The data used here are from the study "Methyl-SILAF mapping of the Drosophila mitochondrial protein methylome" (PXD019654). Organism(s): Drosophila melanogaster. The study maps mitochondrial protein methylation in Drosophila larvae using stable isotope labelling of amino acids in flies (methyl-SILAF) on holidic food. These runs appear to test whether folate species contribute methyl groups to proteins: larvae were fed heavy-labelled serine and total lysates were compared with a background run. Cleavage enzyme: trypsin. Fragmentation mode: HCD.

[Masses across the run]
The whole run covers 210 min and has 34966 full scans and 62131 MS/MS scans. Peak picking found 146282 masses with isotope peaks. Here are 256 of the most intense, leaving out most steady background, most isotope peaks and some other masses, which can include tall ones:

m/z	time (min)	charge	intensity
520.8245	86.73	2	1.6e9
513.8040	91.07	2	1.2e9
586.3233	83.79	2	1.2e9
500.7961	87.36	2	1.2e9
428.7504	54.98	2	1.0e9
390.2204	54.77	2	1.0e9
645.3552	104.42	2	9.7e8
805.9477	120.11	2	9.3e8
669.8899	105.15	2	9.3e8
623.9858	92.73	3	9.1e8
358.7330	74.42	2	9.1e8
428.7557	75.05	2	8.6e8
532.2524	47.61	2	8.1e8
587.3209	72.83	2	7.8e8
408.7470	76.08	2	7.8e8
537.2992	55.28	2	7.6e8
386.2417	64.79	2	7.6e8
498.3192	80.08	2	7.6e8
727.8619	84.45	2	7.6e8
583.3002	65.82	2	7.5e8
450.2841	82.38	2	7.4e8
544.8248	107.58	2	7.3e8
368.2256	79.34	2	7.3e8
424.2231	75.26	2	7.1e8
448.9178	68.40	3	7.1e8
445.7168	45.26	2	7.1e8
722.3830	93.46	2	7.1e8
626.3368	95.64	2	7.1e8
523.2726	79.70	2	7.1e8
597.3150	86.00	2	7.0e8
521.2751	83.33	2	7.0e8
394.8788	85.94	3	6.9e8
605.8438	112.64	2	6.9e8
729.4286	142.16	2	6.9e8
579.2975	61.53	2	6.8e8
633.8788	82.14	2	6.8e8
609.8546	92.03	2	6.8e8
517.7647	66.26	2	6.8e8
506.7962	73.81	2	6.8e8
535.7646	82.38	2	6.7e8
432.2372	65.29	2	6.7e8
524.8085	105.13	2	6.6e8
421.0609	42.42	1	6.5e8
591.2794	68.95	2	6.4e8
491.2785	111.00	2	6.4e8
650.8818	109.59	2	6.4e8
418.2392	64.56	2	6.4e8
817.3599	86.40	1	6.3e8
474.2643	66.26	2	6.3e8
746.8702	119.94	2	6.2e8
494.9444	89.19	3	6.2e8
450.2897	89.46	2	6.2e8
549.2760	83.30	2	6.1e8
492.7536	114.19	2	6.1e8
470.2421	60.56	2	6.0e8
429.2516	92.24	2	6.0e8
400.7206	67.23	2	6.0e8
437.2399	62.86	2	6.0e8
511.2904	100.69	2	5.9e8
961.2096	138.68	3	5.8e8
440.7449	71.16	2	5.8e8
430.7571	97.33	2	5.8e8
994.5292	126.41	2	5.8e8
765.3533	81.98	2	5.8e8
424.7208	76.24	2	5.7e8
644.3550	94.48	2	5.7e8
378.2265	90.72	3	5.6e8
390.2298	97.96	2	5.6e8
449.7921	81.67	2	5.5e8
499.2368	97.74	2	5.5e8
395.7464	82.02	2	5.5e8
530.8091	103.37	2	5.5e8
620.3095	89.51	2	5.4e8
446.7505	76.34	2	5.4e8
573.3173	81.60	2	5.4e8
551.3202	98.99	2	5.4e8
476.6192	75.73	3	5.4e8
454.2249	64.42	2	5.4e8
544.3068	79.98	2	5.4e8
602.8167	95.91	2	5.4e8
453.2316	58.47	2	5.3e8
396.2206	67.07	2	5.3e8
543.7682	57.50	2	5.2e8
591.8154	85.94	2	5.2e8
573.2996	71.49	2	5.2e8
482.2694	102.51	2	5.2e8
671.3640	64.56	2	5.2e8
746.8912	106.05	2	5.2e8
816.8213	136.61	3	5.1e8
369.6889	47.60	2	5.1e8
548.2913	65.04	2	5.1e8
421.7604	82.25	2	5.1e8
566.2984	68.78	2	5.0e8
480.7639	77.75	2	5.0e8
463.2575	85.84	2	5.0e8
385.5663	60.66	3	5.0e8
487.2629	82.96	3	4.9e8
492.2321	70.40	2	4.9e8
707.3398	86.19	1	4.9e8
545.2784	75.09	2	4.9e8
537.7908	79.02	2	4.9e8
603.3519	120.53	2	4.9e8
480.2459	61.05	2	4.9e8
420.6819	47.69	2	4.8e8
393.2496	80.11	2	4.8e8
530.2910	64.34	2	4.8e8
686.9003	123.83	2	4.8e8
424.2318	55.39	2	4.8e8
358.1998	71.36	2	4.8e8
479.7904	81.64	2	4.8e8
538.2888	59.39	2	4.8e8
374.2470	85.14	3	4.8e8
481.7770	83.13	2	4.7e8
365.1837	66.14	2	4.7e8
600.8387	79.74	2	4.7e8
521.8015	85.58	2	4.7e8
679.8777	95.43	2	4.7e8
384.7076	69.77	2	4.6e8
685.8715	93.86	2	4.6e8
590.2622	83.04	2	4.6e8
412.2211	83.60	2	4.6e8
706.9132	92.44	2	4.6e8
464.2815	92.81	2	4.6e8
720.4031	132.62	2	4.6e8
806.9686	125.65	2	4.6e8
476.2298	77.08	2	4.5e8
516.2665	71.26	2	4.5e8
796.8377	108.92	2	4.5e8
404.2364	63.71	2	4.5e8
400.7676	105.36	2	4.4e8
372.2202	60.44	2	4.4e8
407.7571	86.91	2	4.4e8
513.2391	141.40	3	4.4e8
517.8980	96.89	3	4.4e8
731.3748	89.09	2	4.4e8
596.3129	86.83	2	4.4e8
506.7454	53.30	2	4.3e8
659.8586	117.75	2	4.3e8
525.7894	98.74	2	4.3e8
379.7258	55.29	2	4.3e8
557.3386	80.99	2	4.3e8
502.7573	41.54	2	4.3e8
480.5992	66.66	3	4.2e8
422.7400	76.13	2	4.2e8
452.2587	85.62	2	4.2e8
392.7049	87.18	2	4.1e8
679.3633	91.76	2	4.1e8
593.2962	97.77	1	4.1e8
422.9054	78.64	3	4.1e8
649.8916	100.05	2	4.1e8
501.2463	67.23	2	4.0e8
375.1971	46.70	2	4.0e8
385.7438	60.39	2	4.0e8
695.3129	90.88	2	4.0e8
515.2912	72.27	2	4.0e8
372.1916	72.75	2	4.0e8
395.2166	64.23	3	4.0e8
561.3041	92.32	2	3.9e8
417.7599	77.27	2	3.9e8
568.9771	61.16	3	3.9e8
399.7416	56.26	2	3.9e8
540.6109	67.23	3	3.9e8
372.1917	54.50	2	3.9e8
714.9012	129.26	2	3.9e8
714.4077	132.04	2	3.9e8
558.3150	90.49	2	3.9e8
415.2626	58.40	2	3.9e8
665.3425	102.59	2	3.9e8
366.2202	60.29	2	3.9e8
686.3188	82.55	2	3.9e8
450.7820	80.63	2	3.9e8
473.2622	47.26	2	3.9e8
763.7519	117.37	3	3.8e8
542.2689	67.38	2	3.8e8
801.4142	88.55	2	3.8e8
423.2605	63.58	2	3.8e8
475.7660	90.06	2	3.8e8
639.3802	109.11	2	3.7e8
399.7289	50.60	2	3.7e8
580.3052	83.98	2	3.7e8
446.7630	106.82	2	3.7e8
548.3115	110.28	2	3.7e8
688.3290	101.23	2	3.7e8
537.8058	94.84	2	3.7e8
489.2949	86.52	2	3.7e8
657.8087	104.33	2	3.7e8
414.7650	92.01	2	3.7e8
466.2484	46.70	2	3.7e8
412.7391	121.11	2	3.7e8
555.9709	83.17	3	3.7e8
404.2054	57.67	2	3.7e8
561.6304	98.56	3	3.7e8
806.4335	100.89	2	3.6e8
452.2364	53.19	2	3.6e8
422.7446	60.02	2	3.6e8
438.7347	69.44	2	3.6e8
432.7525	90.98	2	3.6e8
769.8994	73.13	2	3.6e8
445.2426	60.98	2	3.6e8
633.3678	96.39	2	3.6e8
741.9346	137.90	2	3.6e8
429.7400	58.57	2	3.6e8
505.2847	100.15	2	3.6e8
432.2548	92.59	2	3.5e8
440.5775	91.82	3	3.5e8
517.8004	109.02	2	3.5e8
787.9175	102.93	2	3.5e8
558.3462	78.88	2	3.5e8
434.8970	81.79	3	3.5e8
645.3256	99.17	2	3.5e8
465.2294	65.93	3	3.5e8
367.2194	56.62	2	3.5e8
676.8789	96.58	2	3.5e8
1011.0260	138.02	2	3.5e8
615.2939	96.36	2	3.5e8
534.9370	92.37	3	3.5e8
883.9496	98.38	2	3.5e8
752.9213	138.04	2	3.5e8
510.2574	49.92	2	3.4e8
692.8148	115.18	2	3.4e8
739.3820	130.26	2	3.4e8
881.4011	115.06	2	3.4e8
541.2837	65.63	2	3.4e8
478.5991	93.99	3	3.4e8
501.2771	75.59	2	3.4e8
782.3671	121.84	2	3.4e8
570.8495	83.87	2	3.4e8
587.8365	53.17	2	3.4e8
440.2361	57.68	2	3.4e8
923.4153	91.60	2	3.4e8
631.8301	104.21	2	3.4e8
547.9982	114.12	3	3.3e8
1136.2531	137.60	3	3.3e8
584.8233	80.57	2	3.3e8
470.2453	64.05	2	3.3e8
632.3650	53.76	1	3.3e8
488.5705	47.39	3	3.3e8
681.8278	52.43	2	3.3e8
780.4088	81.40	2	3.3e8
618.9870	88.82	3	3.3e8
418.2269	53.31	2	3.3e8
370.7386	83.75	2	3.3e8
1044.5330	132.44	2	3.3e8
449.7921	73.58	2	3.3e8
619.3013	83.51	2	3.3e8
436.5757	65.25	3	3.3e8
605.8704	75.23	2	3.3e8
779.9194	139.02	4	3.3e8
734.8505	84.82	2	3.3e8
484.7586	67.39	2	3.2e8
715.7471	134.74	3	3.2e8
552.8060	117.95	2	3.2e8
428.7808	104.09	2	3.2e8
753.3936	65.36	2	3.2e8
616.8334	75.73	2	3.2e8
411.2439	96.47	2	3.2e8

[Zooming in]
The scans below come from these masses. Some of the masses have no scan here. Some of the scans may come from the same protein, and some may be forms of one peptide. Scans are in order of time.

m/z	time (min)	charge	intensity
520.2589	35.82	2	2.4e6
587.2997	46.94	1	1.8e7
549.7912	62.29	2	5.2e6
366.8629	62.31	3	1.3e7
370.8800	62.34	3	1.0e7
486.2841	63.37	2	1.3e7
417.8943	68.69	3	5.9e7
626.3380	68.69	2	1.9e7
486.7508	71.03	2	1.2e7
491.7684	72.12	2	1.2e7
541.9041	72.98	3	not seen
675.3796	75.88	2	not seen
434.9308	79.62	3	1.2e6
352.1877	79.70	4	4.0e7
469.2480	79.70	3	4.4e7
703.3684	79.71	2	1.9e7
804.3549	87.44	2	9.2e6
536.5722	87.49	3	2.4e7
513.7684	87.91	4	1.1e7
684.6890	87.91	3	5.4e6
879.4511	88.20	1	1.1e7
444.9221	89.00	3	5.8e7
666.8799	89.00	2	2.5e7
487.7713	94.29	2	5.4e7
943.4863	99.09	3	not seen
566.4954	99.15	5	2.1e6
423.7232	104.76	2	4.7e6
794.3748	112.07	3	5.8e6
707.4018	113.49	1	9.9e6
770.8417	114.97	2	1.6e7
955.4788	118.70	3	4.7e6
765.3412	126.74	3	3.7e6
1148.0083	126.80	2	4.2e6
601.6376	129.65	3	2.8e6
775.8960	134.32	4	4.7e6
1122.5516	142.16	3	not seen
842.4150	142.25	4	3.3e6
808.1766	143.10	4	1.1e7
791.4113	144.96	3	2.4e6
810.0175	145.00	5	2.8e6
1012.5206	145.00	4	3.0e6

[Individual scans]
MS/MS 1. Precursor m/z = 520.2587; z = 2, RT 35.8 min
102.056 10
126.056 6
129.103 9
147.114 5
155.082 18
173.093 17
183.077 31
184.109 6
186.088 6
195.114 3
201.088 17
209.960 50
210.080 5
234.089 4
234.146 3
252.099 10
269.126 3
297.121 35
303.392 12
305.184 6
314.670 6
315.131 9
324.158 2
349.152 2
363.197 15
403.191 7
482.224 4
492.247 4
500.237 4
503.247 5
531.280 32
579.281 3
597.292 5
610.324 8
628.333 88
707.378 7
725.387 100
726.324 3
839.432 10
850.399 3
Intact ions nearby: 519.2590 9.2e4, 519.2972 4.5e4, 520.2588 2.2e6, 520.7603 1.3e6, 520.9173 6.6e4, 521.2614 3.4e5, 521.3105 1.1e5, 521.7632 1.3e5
Match: EANPPPEASK, probability 0.99
What each peak is: y1 147.114 | y2 234.146 | y3 305.184 | y5 531.280 | y6 628.333 | y6^2 314.670 | y7 725.387 | y7^2 363.197 | y8 839.432 | b2 201.088 | b3 315.131 | y1-H2O 129.103 | y6-H2O 610.324 | y7-H2O 707.378 | b2-H2O 183.077 | b3-H2O 297.121 | a1 102.056 | a2 173.093 | int AN 186.088 | int PP 195.114 | int PPE 324.158 | int PPEAS 482.224 | int PPPEA 492.247 | int PPPEAS 579.281

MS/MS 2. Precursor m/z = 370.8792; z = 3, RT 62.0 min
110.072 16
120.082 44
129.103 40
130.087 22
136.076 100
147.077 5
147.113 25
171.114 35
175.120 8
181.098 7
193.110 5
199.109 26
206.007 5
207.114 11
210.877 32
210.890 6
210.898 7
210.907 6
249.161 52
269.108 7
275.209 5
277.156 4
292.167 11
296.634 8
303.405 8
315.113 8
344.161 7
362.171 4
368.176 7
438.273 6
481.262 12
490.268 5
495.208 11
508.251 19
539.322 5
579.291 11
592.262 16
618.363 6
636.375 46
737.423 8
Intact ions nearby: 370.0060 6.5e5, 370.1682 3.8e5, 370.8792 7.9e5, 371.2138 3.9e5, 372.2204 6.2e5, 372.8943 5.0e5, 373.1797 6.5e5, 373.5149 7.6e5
Match: YIPTPTYKK, probability 0.99
What each peak is: y1 147.113 | y2 275.209 | y3 438.273 | y4 539.322 | y5 636.375 | y6 737.423 | b2 277.156 | y1-H2O 129.103 | y1-NH3 130.087 | y5-H2O 618.363 | a2 249.161 | int PT-CO 171.114 | int PT-H2O 181.098 | int PT 199.109 | int YK 292.167 | int PTY-H2O 344.161 | int PTY 362.171 | int PTYK 490.268 | Imm-Y 136.076

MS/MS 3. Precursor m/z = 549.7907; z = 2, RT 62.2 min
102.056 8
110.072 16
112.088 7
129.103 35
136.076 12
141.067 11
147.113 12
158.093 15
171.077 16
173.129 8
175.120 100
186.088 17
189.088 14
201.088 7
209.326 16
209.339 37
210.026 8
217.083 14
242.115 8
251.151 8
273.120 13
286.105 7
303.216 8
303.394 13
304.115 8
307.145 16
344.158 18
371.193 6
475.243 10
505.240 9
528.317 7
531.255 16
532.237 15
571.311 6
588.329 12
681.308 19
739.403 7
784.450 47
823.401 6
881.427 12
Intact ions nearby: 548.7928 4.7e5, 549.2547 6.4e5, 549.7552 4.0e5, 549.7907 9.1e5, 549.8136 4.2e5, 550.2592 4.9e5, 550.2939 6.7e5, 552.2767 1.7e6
Match: GGAEPVIHYR, probability 0.99
What each peak is: y1 175.120 | y3 475.243 | y4 588.329 | y6 784.450 | b3 186.088 | a3 158.093 | Imm-E 102.056 | Imm-H 110.072 | Imm-R-NH3 112.088 | Imm-Y 136.076

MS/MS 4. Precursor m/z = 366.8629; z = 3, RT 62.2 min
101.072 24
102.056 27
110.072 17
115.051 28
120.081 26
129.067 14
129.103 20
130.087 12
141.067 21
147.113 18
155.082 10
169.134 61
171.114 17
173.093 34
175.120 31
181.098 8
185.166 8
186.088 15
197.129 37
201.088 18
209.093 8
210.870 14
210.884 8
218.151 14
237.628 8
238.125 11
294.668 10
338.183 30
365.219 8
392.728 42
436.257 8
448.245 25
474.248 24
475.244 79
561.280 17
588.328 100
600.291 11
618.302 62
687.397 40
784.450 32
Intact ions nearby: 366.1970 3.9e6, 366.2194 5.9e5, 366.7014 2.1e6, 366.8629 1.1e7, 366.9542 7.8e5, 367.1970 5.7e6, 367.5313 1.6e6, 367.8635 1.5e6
Same neutral mass as scan 3, in a different charge state and at about the same time. Recurring here: that scan's b3, y1, y3, y4 and y6.
Match: GGAEPVIHYR, probability 0.99
What each peak is: y1 175.120 | y2 338.183 | y3 475.244 | y3^2 238.125 | y4 588.328 | y4^2 294.668 | y5 687.397 | y6 784.450 | y6^2 392.728 | b2 115.051 | b3 186.088 | y7-H2O^2 448.245 | int GA-CO 101.072 | int GA 129.067 | int PV-CO 169.134 | int AE-CO 173.093 | int PV 197.129 | int AE 201.088 | Imm-E 102.056 | Imm-H 110.072

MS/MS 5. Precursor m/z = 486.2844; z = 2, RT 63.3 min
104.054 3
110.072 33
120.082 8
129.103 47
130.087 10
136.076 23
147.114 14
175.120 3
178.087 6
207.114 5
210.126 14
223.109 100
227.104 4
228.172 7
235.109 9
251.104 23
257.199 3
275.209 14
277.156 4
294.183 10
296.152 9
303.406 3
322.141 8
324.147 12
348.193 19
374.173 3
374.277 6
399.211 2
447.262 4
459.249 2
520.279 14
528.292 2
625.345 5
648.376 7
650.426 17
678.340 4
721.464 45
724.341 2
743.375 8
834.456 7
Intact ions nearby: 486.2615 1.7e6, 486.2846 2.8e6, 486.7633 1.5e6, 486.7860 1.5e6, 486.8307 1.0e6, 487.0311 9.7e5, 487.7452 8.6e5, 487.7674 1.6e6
Match: SYAYLVKK, probability 0.99
What each peak is: y1 147.114 | y2 275.209 | y3 374.277 | y5 650.426 | y6 721.464 | b2 251.104 | b3 322.141 | y1-H2O 129.103 | y1-NH3 130.087 | y2-H2O 257.199 | a2 223.109 | int YA-CO 207.114 | int VK 228.172 | int YA 235.109 | int YL 277.156 | int AYL 348.193 | int AYLV 447.262 | Imm-Y 136.076
Probably co-isolated: HWKPEFK (2+, m/z 486.26): y2 294.183 | b2 324.147 | y4 520.279 | y5 648.376 | b5 678.340 | y6 834.456

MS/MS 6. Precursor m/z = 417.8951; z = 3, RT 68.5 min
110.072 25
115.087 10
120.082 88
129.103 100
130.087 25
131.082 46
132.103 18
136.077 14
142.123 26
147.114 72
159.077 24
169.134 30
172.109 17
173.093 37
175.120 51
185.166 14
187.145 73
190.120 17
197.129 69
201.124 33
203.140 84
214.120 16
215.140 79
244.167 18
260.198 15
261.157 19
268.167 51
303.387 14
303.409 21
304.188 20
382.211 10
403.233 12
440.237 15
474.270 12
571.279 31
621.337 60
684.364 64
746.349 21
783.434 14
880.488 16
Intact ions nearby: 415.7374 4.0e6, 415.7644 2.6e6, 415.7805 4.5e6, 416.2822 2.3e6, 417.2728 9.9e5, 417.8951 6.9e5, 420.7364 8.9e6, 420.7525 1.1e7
Match: SAVNPVLMQHR, probability 0.99
What each peak is: y1 175.120 | y3 440.237 | y4 571.279 | y5 684.364 | y6 783.434 | y7 880.488 | b2 159.077 | a2 131.082 | int AVNP 382.211 | Imm-H 110.072

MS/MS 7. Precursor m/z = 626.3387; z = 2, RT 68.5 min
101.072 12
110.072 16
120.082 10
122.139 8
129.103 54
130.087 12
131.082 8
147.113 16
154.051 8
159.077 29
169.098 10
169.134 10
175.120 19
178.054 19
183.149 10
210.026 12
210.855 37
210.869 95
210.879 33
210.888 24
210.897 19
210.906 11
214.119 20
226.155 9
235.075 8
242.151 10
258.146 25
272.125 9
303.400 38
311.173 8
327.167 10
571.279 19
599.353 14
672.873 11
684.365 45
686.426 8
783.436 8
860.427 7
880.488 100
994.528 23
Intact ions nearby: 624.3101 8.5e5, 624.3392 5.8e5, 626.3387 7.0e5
Same neutral mass as scan 6, in a different charge state and at about the same time. Recurring here: that scan's b2, y1, y4, y5, y6 and y7.
Match: SAVNPVLMQHR, probability 0.99
What each peak is: y1 175.120 | y4 571.279 | y5 684.365 | y6 783.436 | y7 880.488 | y8 994.528 | b2 159.077 | b3 258.146 | a2 131.082 | int VNP 311.173 | Imm-Q 101.072 | Imm-H 110.072

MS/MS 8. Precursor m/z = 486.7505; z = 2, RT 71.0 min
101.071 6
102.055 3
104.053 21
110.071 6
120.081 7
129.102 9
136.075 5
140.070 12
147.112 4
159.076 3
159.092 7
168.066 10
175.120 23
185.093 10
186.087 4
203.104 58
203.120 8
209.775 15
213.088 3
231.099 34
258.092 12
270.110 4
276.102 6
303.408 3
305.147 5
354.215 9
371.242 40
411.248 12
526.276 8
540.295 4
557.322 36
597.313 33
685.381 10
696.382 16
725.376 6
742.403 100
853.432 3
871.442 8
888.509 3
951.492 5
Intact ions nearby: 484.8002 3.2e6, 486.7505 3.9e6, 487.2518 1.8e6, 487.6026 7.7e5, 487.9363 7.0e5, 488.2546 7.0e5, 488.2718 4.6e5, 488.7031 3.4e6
Match: TEGQWPVR, probability 0.99
What each peak is: y1 175.120 | y3 371.242 | y4 557.322 | y5 685.381 | y6 742.403 | y7 871.442 | b2 231.099 | y3-NH3 354.215 | y4-NH3 540.295 | y6-NH3 725.376 | y7-H2O 853.432 | b2-H2O 213.088 | b3-H2O 270.110 | a2 203.104 | int GQ 186.087 | Imm-Q 101.071 | Imm-E 102.055 | Imm-W 159.092

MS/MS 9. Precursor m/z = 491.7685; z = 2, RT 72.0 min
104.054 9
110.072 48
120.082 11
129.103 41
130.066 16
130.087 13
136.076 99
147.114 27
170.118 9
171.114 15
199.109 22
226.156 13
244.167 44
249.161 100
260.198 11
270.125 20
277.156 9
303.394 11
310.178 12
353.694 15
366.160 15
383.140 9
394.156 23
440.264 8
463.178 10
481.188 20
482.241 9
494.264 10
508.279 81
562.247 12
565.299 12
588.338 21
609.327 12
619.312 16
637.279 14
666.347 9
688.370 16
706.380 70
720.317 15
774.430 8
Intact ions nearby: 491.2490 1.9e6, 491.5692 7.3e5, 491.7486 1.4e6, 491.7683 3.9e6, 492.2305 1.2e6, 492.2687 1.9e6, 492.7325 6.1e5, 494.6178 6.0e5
Against scan 2, the neutral mass is about 128.09 Da lighter. Shared peaks include scan 2's b2 and y1. Shifted by that mass: that scan's y3 to 310.178 (y2 here), y5 to 508.279 (y4 here), y6 to 609.327 (y5 here).
Match: YIPTPTYK, probability 0.99
What each peak is: y1 147.114 | y2 310.178 | y4 508.279 | y5 609.327 | y6 706.380 | y6^2 353.694 | b2 277.156 | y1-H2O 129.103 | y1-NH3 130.087 | y6-H2O 688.370 | a2 249.161 | int PT-CO 171.114 | int PT 199.109 | Imm-Y 136.076

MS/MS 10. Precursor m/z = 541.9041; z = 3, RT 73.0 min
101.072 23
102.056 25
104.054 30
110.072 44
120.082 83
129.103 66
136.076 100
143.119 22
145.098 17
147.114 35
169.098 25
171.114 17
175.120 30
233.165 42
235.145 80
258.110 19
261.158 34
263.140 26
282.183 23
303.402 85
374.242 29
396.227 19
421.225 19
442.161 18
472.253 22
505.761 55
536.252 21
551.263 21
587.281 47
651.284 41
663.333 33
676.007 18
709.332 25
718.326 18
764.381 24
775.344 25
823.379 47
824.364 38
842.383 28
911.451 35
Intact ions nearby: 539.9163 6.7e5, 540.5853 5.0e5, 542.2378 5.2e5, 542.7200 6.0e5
Match: GGEYHQLGMDDVM[Oxidation]R, probability 0.90
What each peak is: y1 175.120 | y3 421.225 | y4 536.252 | y5 651.284 | b8 842.383 | y4-CH4SO 472.253 | y5-CH4SO 587.281 | y6-CH4SO 718.326 | y7-CH4SO 775.344 | Imm-Q 101.072 | Imm-E 102.056 | Imm-M 104.054 | Imm-H 110.072 | Imm-Y 136.076

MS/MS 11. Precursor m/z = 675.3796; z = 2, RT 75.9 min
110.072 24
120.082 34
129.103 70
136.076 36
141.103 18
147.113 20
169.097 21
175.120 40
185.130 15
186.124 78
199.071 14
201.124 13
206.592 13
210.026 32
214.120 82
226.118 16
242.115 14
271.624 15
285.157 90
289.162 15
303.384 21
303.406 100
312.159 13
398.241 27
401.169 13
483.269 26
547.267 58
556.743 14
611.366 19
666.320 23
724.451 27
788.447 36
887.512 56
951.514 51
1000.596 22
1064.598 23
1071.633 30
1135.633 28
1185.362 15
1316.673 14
Match: NVAIYLKPM[Oxidation]QR at M+1, probability 0.98
What each peak is: y1 175.120 | y4 547.267 | y6 788.447 | y7 951.514 | y8 1064.598 | y9 1135.633 | b2 214.120 | b3 285.157 | b4 398.241 | y4-CH4SO 483.269 | y5-CH4SO 611.366 | y6-CH4SO 724.451 | y7-CH4SO 887.512 | y8-CH4SO 1000.596 | y9-CH4SO 1071.633 | a2 186.124 | int AI 185.130 | Imm-Y 136.076

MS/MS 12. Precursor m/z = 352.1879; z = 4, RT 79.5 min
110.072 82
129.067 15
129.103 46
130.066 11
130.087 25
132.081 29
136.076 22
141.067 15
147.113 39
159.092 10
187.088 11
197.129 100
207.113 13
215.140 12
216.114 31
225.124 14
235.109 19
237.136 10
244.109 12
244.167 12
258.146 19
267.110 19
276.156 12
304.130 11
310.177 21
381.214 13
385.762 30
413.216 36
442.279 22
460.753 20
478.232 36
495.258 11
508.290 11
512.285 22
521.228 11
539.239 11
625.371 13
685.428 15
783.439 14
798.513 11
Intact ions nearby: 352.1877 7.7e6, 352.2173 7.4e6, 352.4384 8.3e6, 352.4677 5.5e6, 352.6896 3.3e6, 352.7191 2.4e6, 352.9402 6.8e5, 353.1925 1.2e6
Match: ELGWHSALVHEK, probability 0.99
What each peak is: y1 147.113 | y2 276.156 | y3 413.216 | y3^2 207.113 | y4 512.285 | y5 625.371 | y7 783.439 | y8^2 460.753 | y1-H2O 129.103 | y1-NH3 130.087 | y2-H2O 258.146 | y4-NH3 495.258 | b2-H2O 225.124 | a2 215.140 | Imm-H 110.072 | Imm-W 159.092

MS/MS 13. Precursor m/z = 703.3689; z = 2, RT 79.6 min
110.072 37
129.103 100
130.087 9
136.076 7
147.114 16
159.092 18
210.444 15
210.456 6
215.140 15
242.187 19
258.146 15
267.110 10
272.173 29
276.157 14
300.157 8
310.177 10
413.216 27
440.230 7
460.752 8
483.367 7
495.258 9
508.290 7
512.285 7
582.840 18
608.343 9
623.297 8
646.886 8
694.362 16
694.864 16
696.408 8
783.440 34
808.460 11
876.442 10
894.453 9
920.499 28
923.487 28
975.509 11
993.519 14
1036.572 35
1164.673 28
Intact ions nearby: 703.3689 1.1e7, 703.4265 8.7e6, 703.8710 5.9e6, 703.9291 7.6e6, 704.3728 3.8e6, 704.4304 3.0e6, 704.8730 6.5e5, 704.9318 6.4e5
The same neutral mass as scan 12, in a different charge state and at about the same time. The peaks in common include scan 12's y1, y2, y3, y4, y7 and y8^2.
Match: ELGWHSALVHEK, probability 0.99
What each peak is: y1 147.114 | y2 276.157 | y3 413.216 | y4 512.285 | y6 696.408 | y7 783.440 | y8 920.499 | y8^2 460.752 | b3 300.157 | b5 623.297 | b8 894.453 | b9 993.519 | y1-H2O 129.103 | y1-NH3 130.087 | y2-H2O 258.146 | y4-NH3 495.258 | y5-NH3 608.343 | b8-H2O 876.442 | b9-H2O 975.509 | a2 215.140 | precursor-H2O^2 694.362 | int HE 267.110 | Imm-H 110.072 | Imm-W 159.092 | precursor-H2O^2 M+1 694.864
Probably co-isolated: LKKLDTVINAYK (2+, m/z 703.43): b2 242.187 | y2 310.177 | b4 483.367 | y7 808.460 | y8 923.487 | y9 1036.572 | y10 1164.673

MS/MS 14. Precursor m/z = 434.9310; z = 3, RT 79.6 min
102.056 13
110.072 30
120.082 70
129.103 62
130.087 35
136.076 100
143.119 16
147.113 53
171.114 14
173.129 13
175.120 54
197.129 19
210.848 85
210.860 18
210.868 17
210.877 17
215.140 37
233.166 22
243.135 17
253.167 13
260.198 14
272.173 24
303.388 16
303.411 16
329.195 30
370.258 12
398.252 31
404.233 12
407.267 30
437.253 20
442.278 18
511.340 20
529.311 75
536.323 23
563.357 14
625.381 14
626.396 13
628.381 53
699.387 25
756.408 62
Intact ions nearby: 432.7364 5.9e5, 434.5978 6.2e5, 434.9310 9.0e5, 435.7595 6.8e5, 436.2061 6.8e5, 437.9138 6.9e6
Match: LRQINNGVFIK at M+1, probability 0.98
What each peak is: y1 147.113 | y2 260.198 | y3 407.267 | y5 563.357 | b3 398.252 | b4 511.340 | b5 625.381 | y1-H2O 129.103 | y1-NH3 130.087 | b2-NH3 253.167 | a3 370.258 | Imm-F 120.082

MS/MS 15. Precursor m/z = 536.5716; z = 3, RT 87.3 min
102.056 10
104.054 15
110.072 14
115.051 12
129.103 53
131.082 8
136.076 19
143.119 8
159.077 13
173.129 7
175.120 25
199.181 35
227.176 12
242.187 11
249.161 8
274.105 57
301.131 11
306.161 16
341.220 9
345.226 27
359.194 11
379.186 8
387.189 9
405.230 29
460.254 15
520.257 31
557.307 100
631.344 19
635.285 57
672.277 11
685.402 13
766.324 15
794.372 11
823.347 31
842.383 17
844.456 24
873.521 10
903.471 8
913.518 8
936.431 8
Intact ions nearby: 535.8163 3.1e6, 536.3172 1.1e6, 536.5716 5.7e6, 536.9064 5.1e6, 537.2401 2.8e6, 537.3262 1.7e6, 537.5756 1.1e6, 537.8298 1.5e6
Compared with scan 10, the neutral mass is about 16.00 Da lighter. Shared peaks include scan 10's b8 and y1. Moved by the same mass: scan 10's y3 to 405.230, y4 to 520.257, y5 to 635.285.
Match: GGEYHQLGMDDVMR, probability 0.99
What each peak is: y1 175.120 | y2 306.161 | y3 405.230 | y4 520.257 | y5 635.285 | y6 766.324 | y7 823.347 | y8 936.431 | b2 115.051 | b6 672.277 | b8 842.383 | Imm-E 102.056 | Imm-M 104.054 | Imm-H 110.072 | Imm-Y 136.076

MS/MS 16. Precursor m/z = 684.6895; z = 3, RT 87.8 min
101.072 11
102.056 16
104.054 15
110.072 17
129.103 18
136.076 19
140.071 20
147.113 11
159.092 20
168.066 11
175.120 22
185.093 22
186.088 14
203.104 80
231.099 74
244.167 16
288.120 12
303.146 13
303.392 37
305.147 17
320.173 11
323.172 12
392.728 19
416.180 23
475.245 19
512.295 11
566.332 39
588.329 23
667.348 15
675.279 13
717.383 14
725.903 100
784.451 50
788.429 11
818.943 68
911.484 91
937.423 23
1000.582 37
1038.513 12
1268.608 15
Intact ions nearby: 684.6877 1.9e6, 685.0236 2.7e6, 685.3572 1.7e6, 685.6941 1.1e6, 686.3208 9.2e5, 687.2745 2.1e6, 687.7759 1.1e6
Against scan 4, this peptide measures about 953.48 Da heavier. Recurring here: that scan's y1, y3, y4, y6 and y6^2.
Match: TEGQWPVRGGAEPVIHYR, probability 0.90
What each peak is: y1 175.120 | y3 475.245 | y4 588.329 | y6 784.451 | y6^2 392.728 | y13^2 725.903 | y14^2 818.943 | y16^2 911.484 | b2 231.099 | b3 288.120 | b4 416.180 | b12 1268.608 | y2-H2O 320.173 | y13-NH3^2 717.383 | a2 203.104 | int GQ 186.088 | Imm-Q 101.072 | Imm-E 102.056 | Imm-H 110.072 | Imm-Y 136.076 | Imm-W 159.092

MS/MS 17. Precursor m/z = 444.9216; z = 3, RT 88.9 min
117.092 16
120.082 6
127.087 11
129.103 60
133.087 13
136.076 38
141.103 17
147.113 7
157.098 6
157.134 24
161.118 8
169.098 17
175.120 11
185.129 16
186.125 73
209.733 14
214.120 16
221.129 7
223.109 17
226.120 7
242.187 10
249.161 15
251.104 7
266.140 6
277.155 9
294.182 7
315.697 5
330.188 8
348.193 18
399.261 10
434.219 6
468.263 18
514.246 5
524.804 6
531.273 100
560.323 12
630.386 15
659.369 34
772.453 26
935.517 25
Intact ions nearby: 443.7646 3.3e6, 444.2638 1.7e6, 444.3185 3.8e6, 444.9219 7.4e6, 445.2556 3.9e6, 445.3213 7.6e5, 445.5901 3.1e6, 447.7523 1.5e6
Match: NVAIYLKPMQR, probability 0.99
What each peak is: y1 175.120 | y3 434.219 | y4 531.273 | y4^2 266.140 | y5 659.369 | y5^2 330.188 | y6 772.453 | y7 935.517 | y7^2 468.263 | y8^2 524.804 | y9^2 560.323 | b2 214.120 | y4-NH3 514.246 | a2 186.125 | int AI-CO 157.134 | int AI 185.129 | int LK 242.187 | int IY-CO 249.161 | int IY 277.155 | int AIY 348.193 | Imm-Y 136.076

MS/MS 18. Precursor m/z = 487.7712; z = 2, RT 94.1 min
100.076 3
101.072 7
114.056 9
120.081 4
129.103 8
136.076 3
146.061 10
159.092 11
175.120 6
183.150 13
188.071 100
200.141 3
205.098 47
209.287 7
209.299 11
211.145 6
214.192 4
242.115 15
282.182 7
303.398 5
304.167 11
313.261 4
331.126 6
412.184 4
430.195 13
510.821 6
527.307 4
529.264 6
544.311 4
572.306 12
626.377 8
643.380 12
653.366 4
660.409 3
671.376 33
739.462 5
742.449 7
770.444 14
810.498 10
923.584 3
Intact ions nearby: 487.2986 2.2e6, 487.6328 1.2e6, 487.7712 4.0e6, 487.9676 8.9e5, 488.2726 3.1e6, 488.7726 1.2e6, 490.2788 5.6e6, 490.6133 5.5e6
Match: KISDGAVVW, probability 0.90
What each peak is: y1 205.098 | y2 304.167 | b6 572.306 | b7 671.376 | b8 770.444 | b7-H2O 653.366 | a2 214.192 | a6 544.311 | a7 643.380 | a8 742.449 | int SDGA 331.126 | Imm-W 159.092

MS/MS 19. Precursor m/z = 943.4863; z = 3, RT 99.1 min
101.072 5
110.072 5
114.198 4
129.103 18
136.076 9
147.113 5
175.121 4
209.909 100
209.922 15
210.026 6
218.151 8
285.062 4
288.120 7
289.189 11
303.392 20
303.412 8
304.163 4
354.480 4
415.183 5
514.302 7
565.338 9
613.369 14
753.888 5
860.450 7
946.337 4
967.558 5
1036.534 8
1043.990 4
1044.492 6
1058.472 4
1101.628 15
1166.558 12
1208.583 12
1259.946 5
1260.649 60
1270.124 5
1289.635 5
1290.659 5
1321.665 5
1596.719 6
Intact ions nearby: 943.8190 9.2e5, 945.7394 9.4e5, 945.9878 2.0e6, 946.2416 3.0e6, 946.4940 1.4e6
Match: SGLKNLKPEEC[Carbamidomethyl]LHIGDGPTTDYLAAK at M+1, probability 0.90
What each peak is: y1 147.113 | y2 218.151 | y3 289.189 | y5 565.338 | y10 1036.534 | y12 1208.583 | y13 1321.665 | y19^2 1043.990 | b6 613.369 | b9 967.558 | b13^2 753.888 | b23^2 1270.124 | y1-H2O 129.103 | int PTTD 415.183 | Imm-H 110.072 | Imm-Y 136.076 | y19^2 M+1 1044.492

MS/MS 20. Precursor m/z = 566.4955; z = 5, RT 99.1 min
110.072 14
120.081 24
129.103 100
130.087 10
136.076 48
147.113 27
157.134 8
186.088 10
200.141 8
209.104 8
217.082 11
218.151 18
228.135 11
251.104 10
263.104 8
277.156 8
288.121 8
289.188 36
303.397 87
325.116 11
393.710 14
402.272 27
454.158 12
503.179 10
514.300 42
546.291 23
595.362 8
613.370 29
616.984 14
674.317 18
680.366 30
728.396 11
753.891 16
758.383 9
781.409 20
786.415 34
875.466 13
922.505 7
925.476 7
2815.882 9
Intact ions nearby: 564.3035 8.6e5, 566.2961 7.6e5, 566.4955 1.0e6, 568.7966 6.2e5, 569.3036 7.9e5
Match: SGLKNLKPEEC[Carbamidomethyl]LHIGDGPTTDYLAAK at M+1, probability 0.90
What each peak is: y1 147.113 | y2 218.151 | y3 289.188 | y4 402.272 | y6 680.366 | y7 781.409 | y15^2 786.415 | b6 613.370 | b13^2 753.891 | b17^3 616.984 | y1-H2O 129.103 | y1-NH3 130.087 | y2-H2O 200.141 | b6-H2O 595.362 | int TD 217.082 | int NL 228.135 | int YL 277.156 | Imm-H 110.072 | Imm-Y 136.076

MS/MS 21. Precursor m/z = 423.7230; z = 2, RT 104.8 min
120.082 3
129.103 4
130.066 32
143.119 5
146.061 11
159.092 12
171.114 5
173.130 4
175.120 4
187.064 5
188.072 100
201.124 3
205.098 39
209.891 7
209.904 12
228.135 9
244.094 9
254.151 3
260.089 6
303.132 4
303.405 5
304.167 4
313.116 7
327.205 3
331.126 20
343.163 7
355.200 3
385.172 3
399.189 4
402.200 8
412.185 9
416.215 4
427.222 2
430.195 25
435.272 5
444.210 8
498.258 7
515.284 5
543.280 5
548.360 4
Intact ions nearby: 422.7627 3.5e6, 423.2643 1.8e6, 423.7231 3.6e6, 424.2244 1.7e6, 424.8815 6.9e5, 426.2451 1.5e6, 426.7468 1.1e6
Relative to scan 18, this peptide measures about 128.10 Da lighter. Recurring here: that scan's y1 and y2. Shifted by that mass: scan 18's b6 to 444.210 (b5 here), b7 to 543.280 (b6 here).
Match: ISDGAVVW, probability 0.75
What each peak is: y1 205.098 | y2 304.167 | b2 201.124 | b5 444.210 | b6 543.280 | a2 173.130 | a5 416.215 | a6 515.284 | Imm-W 159.092

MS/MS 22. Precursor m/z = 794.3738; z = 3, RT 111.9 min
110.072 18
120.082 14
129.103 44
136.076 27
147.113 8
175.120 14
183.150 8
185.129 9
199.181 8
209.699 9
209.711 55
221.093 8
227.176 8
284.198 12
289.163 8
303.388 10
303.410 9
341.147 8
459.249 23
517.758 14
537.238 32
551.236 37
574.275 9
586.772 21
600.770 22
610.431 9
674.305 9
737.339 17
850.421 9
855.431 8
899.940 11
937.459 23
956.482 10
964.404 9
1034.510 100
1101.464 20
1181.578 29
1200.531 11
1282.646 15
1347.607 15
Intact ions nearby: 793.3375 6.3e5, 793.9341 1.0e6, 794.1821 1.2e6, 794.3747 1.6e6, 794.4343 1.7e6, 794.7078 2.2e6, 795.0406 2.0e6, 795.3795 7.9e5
Match: no peptide assigned

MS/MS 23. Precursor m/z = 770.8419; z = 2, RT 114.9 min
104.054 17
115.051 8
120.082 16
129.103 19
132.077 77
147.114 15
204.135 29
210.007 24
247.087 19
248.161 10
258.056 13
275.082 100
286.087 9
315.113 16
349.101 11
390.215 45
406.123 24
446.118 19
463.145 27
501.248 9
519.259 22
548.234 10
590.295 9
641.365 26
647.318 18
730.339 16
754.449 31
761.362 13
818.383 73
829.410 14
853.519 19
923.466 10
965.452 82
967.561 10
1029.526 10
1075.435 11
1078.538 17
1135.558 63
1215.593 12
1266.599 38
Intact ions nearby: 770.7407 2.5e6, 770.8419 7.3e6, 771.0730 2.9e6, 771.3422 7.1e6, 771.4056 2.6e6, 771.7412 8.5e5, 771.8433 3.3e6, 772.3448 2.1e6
Match: NC[Carbamidomethyl]MGLFGNGAEWGK, probability 0.99
What each peak is: y1 147.114 | y2 204.135 | y3 390.215 | y4 519.259 | y5 590.295 | y6 647.318 | y7 761.362 | y8 818.383 | y9 965.452 | y10 1078.538 | y11 1135.558 | y12 1266.599 | b2 275.082 | b3 406.123 | b4 463.145 | y1-H2O 129.103 | y4-H2O 501.248 | b2-NH3 258.056 | b4-NH3 446.118 | a2 247.087 | int C[Carbamidomethyl]MG 349.101 | Imm-M 104.054 | Imm-F 120.082

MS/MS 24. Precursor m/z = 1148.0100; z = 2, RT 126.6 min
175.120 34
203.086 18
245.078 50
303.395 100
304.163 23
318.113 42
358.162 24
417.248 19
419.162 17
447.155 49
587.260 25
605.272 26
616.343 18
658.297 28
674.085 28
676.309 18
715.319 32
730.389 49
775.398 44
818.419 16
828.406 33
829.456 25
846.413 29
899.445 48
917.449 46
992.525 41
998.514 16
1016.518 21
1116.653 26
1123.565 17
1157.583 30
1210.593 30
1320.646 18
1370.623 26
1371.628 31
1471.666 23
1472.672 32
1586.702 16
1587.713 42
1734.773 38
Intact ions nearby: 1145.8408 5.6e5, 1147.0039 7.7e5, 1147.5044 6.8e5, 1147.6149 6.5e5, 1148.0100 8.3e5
Match: AMDEIFDTC[Carbamidomethyl]SMYVNQAIER at M+2, probability 0.99
What each peak is: y1 175.120 | y2 304.163 | y3 417.248 | y5 616.343 | y6 730.389 | y7 829.456 | y8 992.525 | y9 1123.565 | y10 1210.593 | y11 1370.623 | y12 1471.666 | y13 1586.702 | b2 203.086 | b3 318.113 | b4 447.155 | a4 419.162 | int DEI 358.162 | y11 M+1 1371.628 | y12 M+1 1472.672 | y13 M+1 1587.713

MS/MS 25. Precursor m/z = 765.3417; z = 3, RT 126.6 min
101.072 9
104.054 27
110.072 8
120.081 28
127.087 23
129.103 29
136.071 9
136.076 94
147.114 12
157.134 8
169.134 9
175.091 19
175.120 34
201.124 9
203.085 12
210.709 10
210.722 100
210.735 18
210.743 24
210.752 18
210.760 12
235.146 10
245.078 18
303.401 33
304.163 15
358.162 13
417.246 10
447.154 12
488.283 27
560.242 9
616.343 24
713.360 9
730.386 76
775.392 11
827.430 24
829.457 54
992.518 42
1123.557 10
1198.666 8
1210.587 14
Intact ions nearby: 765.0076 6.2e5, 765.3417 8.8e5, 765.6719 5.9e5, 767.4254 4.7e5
Match: AMDEIFDTC[Carbamidomethyl]SMYVNQAIER at M+1, probability 0.99
What each peak is: y1 175.120 | y2 304.163 | y3 417.246 | y4 488.283 | y5 616.343 | y6 730.386 | y7 829.457 | y8 992.518 | y9 1123.557 | y10 1210.587 | b2 203.085 | b4 447.154 | b5 560.242 | y6-NH3 713.360 | a2 175.091 | int DE 245.078 | int DEI 358.162 | Imm-Q 101.072 | Imm-M 104.054 | Imm-F 120.081 | Imm-Y 136.076

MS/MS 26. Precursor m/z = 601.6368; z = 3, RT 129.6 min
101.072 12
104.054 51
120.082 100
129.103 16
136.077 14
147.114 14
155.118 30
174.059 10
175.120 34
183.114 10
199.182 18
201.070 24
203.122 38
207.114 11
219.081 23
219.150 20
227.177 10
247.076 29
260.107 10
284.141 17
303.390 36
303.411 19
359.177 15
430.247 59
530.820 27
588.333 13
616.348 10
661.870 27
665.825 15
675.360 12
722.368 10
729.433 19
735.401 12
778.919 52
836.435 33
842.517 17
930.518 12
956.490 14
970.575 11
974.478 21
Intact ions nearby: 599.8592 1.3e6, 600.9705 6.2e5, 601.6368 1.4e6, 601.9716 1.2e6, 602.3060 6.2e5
Match: MDSFFDLGVRPSLYR, probability 0.99
What each peak is: y1 175.120 | y9^2 530.820 | y10^2 588.333 | y11^2 661.870 | y12^2 735.401 | y13^2 778.919 | y14^2 836.435 | b2 247.076 | y8-NH3 930.518 | a2 219.081 | Imm-M 104.054 | Imm-F 120.082 | Imm-Y 136.077

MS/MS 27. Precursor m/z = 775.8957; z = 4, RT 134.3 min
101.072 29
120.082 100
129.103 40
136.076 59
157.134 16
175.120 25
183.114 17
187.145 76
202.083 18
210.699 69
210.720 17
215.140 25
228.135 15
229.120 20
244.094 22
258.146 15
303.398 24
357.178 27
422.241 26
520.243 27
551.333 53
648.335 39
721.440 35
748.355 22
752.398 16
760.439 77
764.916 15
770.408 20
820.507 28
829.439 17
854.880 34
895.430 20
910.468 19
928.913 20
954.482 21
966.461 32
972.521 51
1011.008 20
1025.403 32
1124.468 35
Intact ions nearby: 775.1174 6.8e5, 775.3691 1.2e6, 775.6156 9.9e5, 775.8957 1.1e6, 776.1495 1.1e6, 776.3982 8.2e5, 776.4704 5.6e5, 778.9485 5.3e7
Match: LDQYLDFAINSYEVQAEKPDPQIFQK at M+1, probability 0.90
What each peak is: y3 422.241 | y6 760.439 | y8 972.521 | y15^2 910.468 | y17^2 1011.008 | b2 229.120 | b3 357.178 | b4 520.243 | b6 748.355 | b7 895.430 | b8 966.461 | y1-H2O 129.103 | y2-NH3 258.146 | int NS 202.083 | int IN 228.135 | int DQ 244.094 | Imm-Q 101.072 | Imm-F 120.082 | Imm-Y 136.076

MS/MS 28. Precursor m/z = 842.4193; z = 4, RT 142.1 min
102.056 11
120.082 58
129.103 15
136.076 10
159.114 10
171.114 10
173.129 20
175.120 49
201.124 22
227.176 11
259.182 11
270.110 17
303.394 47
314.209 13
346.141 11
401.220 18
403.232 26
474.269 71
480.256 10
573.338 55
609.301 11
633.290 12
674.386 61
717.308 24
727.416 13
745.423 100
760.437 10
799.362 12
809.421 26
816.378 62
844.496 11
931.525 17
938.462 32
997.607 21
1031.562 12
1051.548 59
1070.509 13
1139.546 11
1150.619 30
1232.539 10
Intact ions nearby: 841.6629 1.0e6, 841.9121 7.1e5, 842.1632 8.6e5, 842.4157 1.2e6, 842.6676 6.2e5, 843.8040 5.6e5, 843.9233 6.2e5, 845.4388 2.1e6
Match: DKESQEVPGDFMNTINHLTFESVATVALDR at M+3, probability 0.85
What each peak is: y1 175.120 | y3 403.232 | y4 474.269 | y5 573.338 | y6 674.386 | y7 745.423 | y8 844.496 | y9 931.525 | b6 717.308 | b7 816.378 | b11 1232.539 | y7-H2O 727.416 | int VA 171.114 | int TV-CO 173.129 | int TV 201.124 | int PGD 270.110 | Imm-E 102.056 | Imm-F 120.082

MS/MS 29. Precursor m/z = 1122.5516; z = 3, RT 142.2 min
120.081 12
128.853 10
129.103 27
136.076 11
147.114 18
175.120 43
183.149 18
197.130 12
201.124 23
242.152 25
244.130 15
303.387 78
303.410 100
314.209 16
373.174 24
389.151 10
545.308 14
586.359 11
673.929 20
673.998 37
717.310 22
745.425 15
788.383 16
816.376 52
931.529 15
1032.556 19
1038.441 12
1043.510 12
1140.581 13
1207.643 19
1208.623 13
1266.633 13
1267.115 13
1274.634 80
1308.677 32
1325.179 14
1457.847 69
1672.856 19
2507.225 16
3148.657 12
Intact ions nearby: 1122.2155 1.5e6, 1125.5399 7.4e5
Match: DKESQEVPGDFMNTINHLTFESVATVALDR at M+2, probability 0.90
What each peak is: y1 175.120 | y7 745.425 | y9 931.529 | y11 1207.643 | y12 1308.677 | y23^2 1274.634 | b2 244.130 | b3 373.174 | b6 717.310 | b7 816.376 | a7 788.383 | Imm-F 120.081

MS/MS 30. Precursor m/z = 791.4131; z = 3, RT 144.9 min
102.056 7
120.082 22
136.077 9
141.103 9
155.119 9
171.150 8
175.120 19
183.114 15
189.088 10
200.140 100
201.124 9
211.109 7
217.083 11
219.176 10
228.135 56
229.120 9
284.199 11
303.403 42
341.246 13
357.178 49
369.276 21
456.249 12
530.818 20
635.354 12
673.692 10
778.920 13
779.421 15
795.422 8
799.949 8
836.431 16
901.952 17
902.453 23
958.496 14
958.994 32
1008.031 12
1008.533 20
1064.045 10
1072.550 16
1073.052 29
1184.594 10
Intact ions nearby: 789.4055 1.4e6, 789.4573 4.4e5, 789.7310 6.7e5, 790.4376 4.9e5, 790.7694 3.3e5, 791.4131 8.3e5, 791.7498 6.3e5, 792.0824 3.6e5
Match: NIEVLMDSFFDLGVRPSLYR at M+1, probability 0.90
What each peak is: y1 175.120 | y5 635.354 | y9^2 530.818 | y13^2 778.920 | y14^2 836.431 | y15^2 901.952 | y16^2 958.496 | y17^2 1008.031 | y18^2 1072.550 | b2 228.135 | b3 357.178 | b4 456.249 | y18-NH3^2 1064.045 | b2-NH3 211.109 | a2 200.140 | int SL-H2O 183.114 | int SL 201.124 | int EV 229.120 | Imm-E 102.056 | Imm-F 120.082 | Imm-Y 136.077 | y13^2 M+1 779.421 | y15^2 M+1 902.453 | y16^2 M+1 958.994 | y17^2 M+1 1008.533 | y18^2 M+1 1073.052

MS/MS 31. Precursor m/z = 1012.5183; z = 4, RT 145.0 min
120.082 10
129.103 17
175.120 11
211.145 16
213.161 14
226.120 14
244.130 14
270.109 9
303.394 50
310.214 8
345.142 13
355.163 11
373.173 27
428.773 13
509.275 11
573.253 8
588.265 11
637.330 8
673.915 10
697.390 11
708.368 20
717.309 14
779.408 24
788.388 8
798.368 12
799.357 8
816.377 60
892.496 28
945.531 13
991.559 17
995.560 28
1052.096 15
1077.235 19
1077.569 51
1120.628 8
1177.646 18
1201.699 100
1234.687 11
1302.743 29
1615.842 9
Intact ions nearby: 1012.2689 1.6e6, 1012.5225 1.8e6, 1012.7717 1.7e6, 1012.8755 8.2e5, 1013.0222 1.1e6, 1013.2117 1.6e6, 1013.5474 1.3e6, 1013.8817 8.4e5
Match: DKESQEVPGDFMNTIN[Deamidated]HLTFESVATVALDRELGLLR at M+1, probability 0.40; else DKESQEVPGDFMN[Deamidated]TINHLTFESVATVALDRELGLLR at M+1, probability 0.35; else DKESQEVPGDFMNTINHLTFESVATVALDRELGLLR at M+2, probability 0.15
A deamidated peptide is hard to tell from a heavier isotope of the unmodified one.
What each peak is for the first candidate: y1 175.120 | y7^2 428.773 | y18^2 995.560 | y19^2 1052.096 | y20^2 1120.628 | y22^2 1234.687 | y29^2 1615.842 | y29^3 1077.569 | b2 244.130 | b3 373.173 | b5 588.265 | b6 717.309 | b7 816.377 | b2-H2O 226.120 | b3-H2O 355.163 | b7-H2O 798.368 | b7-NH3 799.357 | a7 788.388 | int PGD 270.109 | int ESQ 345.142 | Imm-F 120.082

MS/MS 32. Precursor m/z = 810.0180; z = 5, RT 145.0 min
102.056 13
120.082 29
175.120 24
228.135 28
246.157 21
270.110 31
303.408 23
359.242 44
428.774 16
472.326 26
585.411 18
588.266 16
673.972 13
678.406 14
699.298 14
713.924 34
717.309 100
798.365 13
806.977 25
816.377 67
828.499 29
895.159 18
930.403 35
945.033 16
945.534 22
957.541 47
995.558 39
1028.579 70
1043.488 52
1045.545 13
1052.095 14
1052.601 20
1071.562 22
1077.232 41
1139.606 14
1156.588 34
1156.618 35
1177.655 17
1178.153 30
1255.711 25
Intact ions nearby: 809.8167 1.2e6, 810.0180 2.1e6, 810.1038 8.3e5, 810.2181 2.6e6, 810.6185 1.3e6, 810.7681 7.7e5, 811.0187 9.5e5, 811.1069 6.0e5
Match: DKESQEVPGDFMNTINHLTFESVATVALDRELGLLR at M+1, probability 0.85
What each peak is: y1 175.120 | y7^2 428.774 | y12^2 678.406 | y13^2 713.924 | y15^2 806.977 | y17^2 945.033 | y18^2 995.558 | y19^2 1052.095 | y21^2 1177.655 | y29^3 1077.232 | b5 588.266 | b6 717.309 | b7 816.377 | b6-H2O 699.298 | b7-H2O 798.365 | int IN 228.135 | int PGD 270.110 | Imm-E 102.056 | Imm-F 120.082 | y17^2 M+1 945.534 | y19^2 M+1 1052.601 | y21^2 M+1 1178.153

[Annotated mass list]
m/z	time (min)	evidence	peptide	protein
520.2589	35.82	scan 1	EANPPPEASK	Cyp12c1
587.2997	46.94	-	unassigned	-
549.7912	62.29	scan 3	GGAEPVIHYR	Cyp12c1
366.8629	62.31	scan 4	GGAEPVIHYR	Cyp12c1
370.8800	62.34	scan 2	YIPTPTYKK	Cyp12c1
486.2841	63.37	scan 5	SYAYLVKK	Reg-2
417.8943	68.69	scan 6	SAVNPVLMQHR	Cyp12c1
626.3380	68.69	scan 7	SAVNPVLMQHR	Cyp12c1
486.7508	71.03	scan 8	TEGQWPVR	Cyp12c1
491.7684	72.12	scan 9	YIPTPTYK	Cyp12c1
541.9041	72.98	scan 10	GGEYHQLGMDDVM[Oxidation]R	Cyp12c1
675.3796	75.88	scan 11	NVAIYLKPM[Oxidation]QR at M+1	Cyp12c1
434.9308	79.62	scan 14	LRQINNGVFIK at M+1	RpL7
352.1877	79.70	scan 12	ELGWHSALVHEK	Reg-2
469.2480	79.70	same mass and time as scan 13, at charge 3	ELGWHSALVHEK	Reg-2
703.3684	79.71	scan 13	ELGWHSALVHEK	Reg-2
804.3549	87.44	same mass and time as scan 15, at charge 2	GGEYHQLGMDDVMR	Cyp12c1
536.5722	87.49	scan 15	GGEYHQLGMDDVMR	Cyp12c1
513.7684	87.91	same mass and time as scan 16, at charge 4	TEGQWPVRGGAEPVIHYR	Cyp12c1
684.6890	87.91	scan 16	TEGQWPVRGGAEPVIHYR	Cyp12c1
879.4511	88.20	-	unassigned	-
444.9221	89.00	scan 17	NVAIYLKPMQR	Cyp12c1
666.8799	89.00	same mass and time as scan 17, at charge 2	NVAIYLKPMQR	Cyp12c1
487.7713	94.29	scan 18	KISDGAVVW	Reg-2
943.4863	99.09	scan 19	SGLKNLKPEEC[Carbamidomethyl]LHIGDGPTTDYLAAK at M+1	Reg-2
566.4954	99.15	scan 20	SGLKNLKPEEC[Carbamidomethyl]LHIGDGPTTDYLAAK at M+1	Reg-2
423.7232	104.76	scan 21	ISDGAVVW (uncertain)	Reg-2, if the peptide is right
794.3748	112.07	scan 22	unassigned	-
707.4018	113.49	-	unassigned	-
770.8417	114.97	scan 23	NC[Carbamidomethyl]MGLFGNGAEWGK	Cyp12c1
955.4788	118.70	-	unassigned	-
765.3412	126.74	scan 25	AMDEIFDTC[Carbamidomethyl]SMYVNQAIER at M+1	Cyp12c1
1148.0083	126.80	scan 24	AMDEIFDTC[Carbamidomethyl]SMYVNQAIER at M+2	Cyp12c1
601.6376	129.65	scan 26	MDSFFDLGVRPSLYR	Cyp12c1
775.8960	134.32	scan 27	LDQYLDFAINSYEVQAEKPDPQIFQK at M+1	Reg-2
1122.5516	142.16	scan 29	DKESQEVPGDFMNTINHLTFESVATVALDR at M+2	Cyp12c1
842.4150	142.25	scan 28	DKESQEVPGDFMNTINHLTFESVATVALDR at M+3	Cyp12c1
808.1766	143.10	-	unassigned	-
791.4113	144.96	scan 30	NIEVLMDSFFDLGVRPSLYR at M+1	Cyp12c1
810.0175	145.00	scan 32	DKESQEVPGDFMNTINHLTFESVATVALDRELGLLR at M+1	Cyp12c1
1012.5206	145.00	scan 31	DKESQEVPGDFMNTIN[Deamidated]HLTFESVATVALDRELGLLR at M+1 (uncertain)	Cyp12c1

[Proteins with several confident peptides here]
- Scans 1, 2, 3, 4, 6, 7, 8, 9, 10, 11, 15, 16, 17, 23, 24, 25, 26, 28, 29, 30, 31 and 32: 15 peptides of Probable cytochrome P450 12c1, mitochondrial (Cyp12c1, Q9VVR9). These scans cover residues 59-72, 108-125, 135-148, 151-172, 186-231, 235-263 and 267-285 of its 524 residues.
- Scans 5, 12, 13, 18, 19, 20 and 27: 5 peptides of Rhythmically expressed gene 2 protein (Reg-2, Q94915). These scans cover residues 157-182, 187-232 and 252-260 of its 260 residues. Scan 21 may belong here too.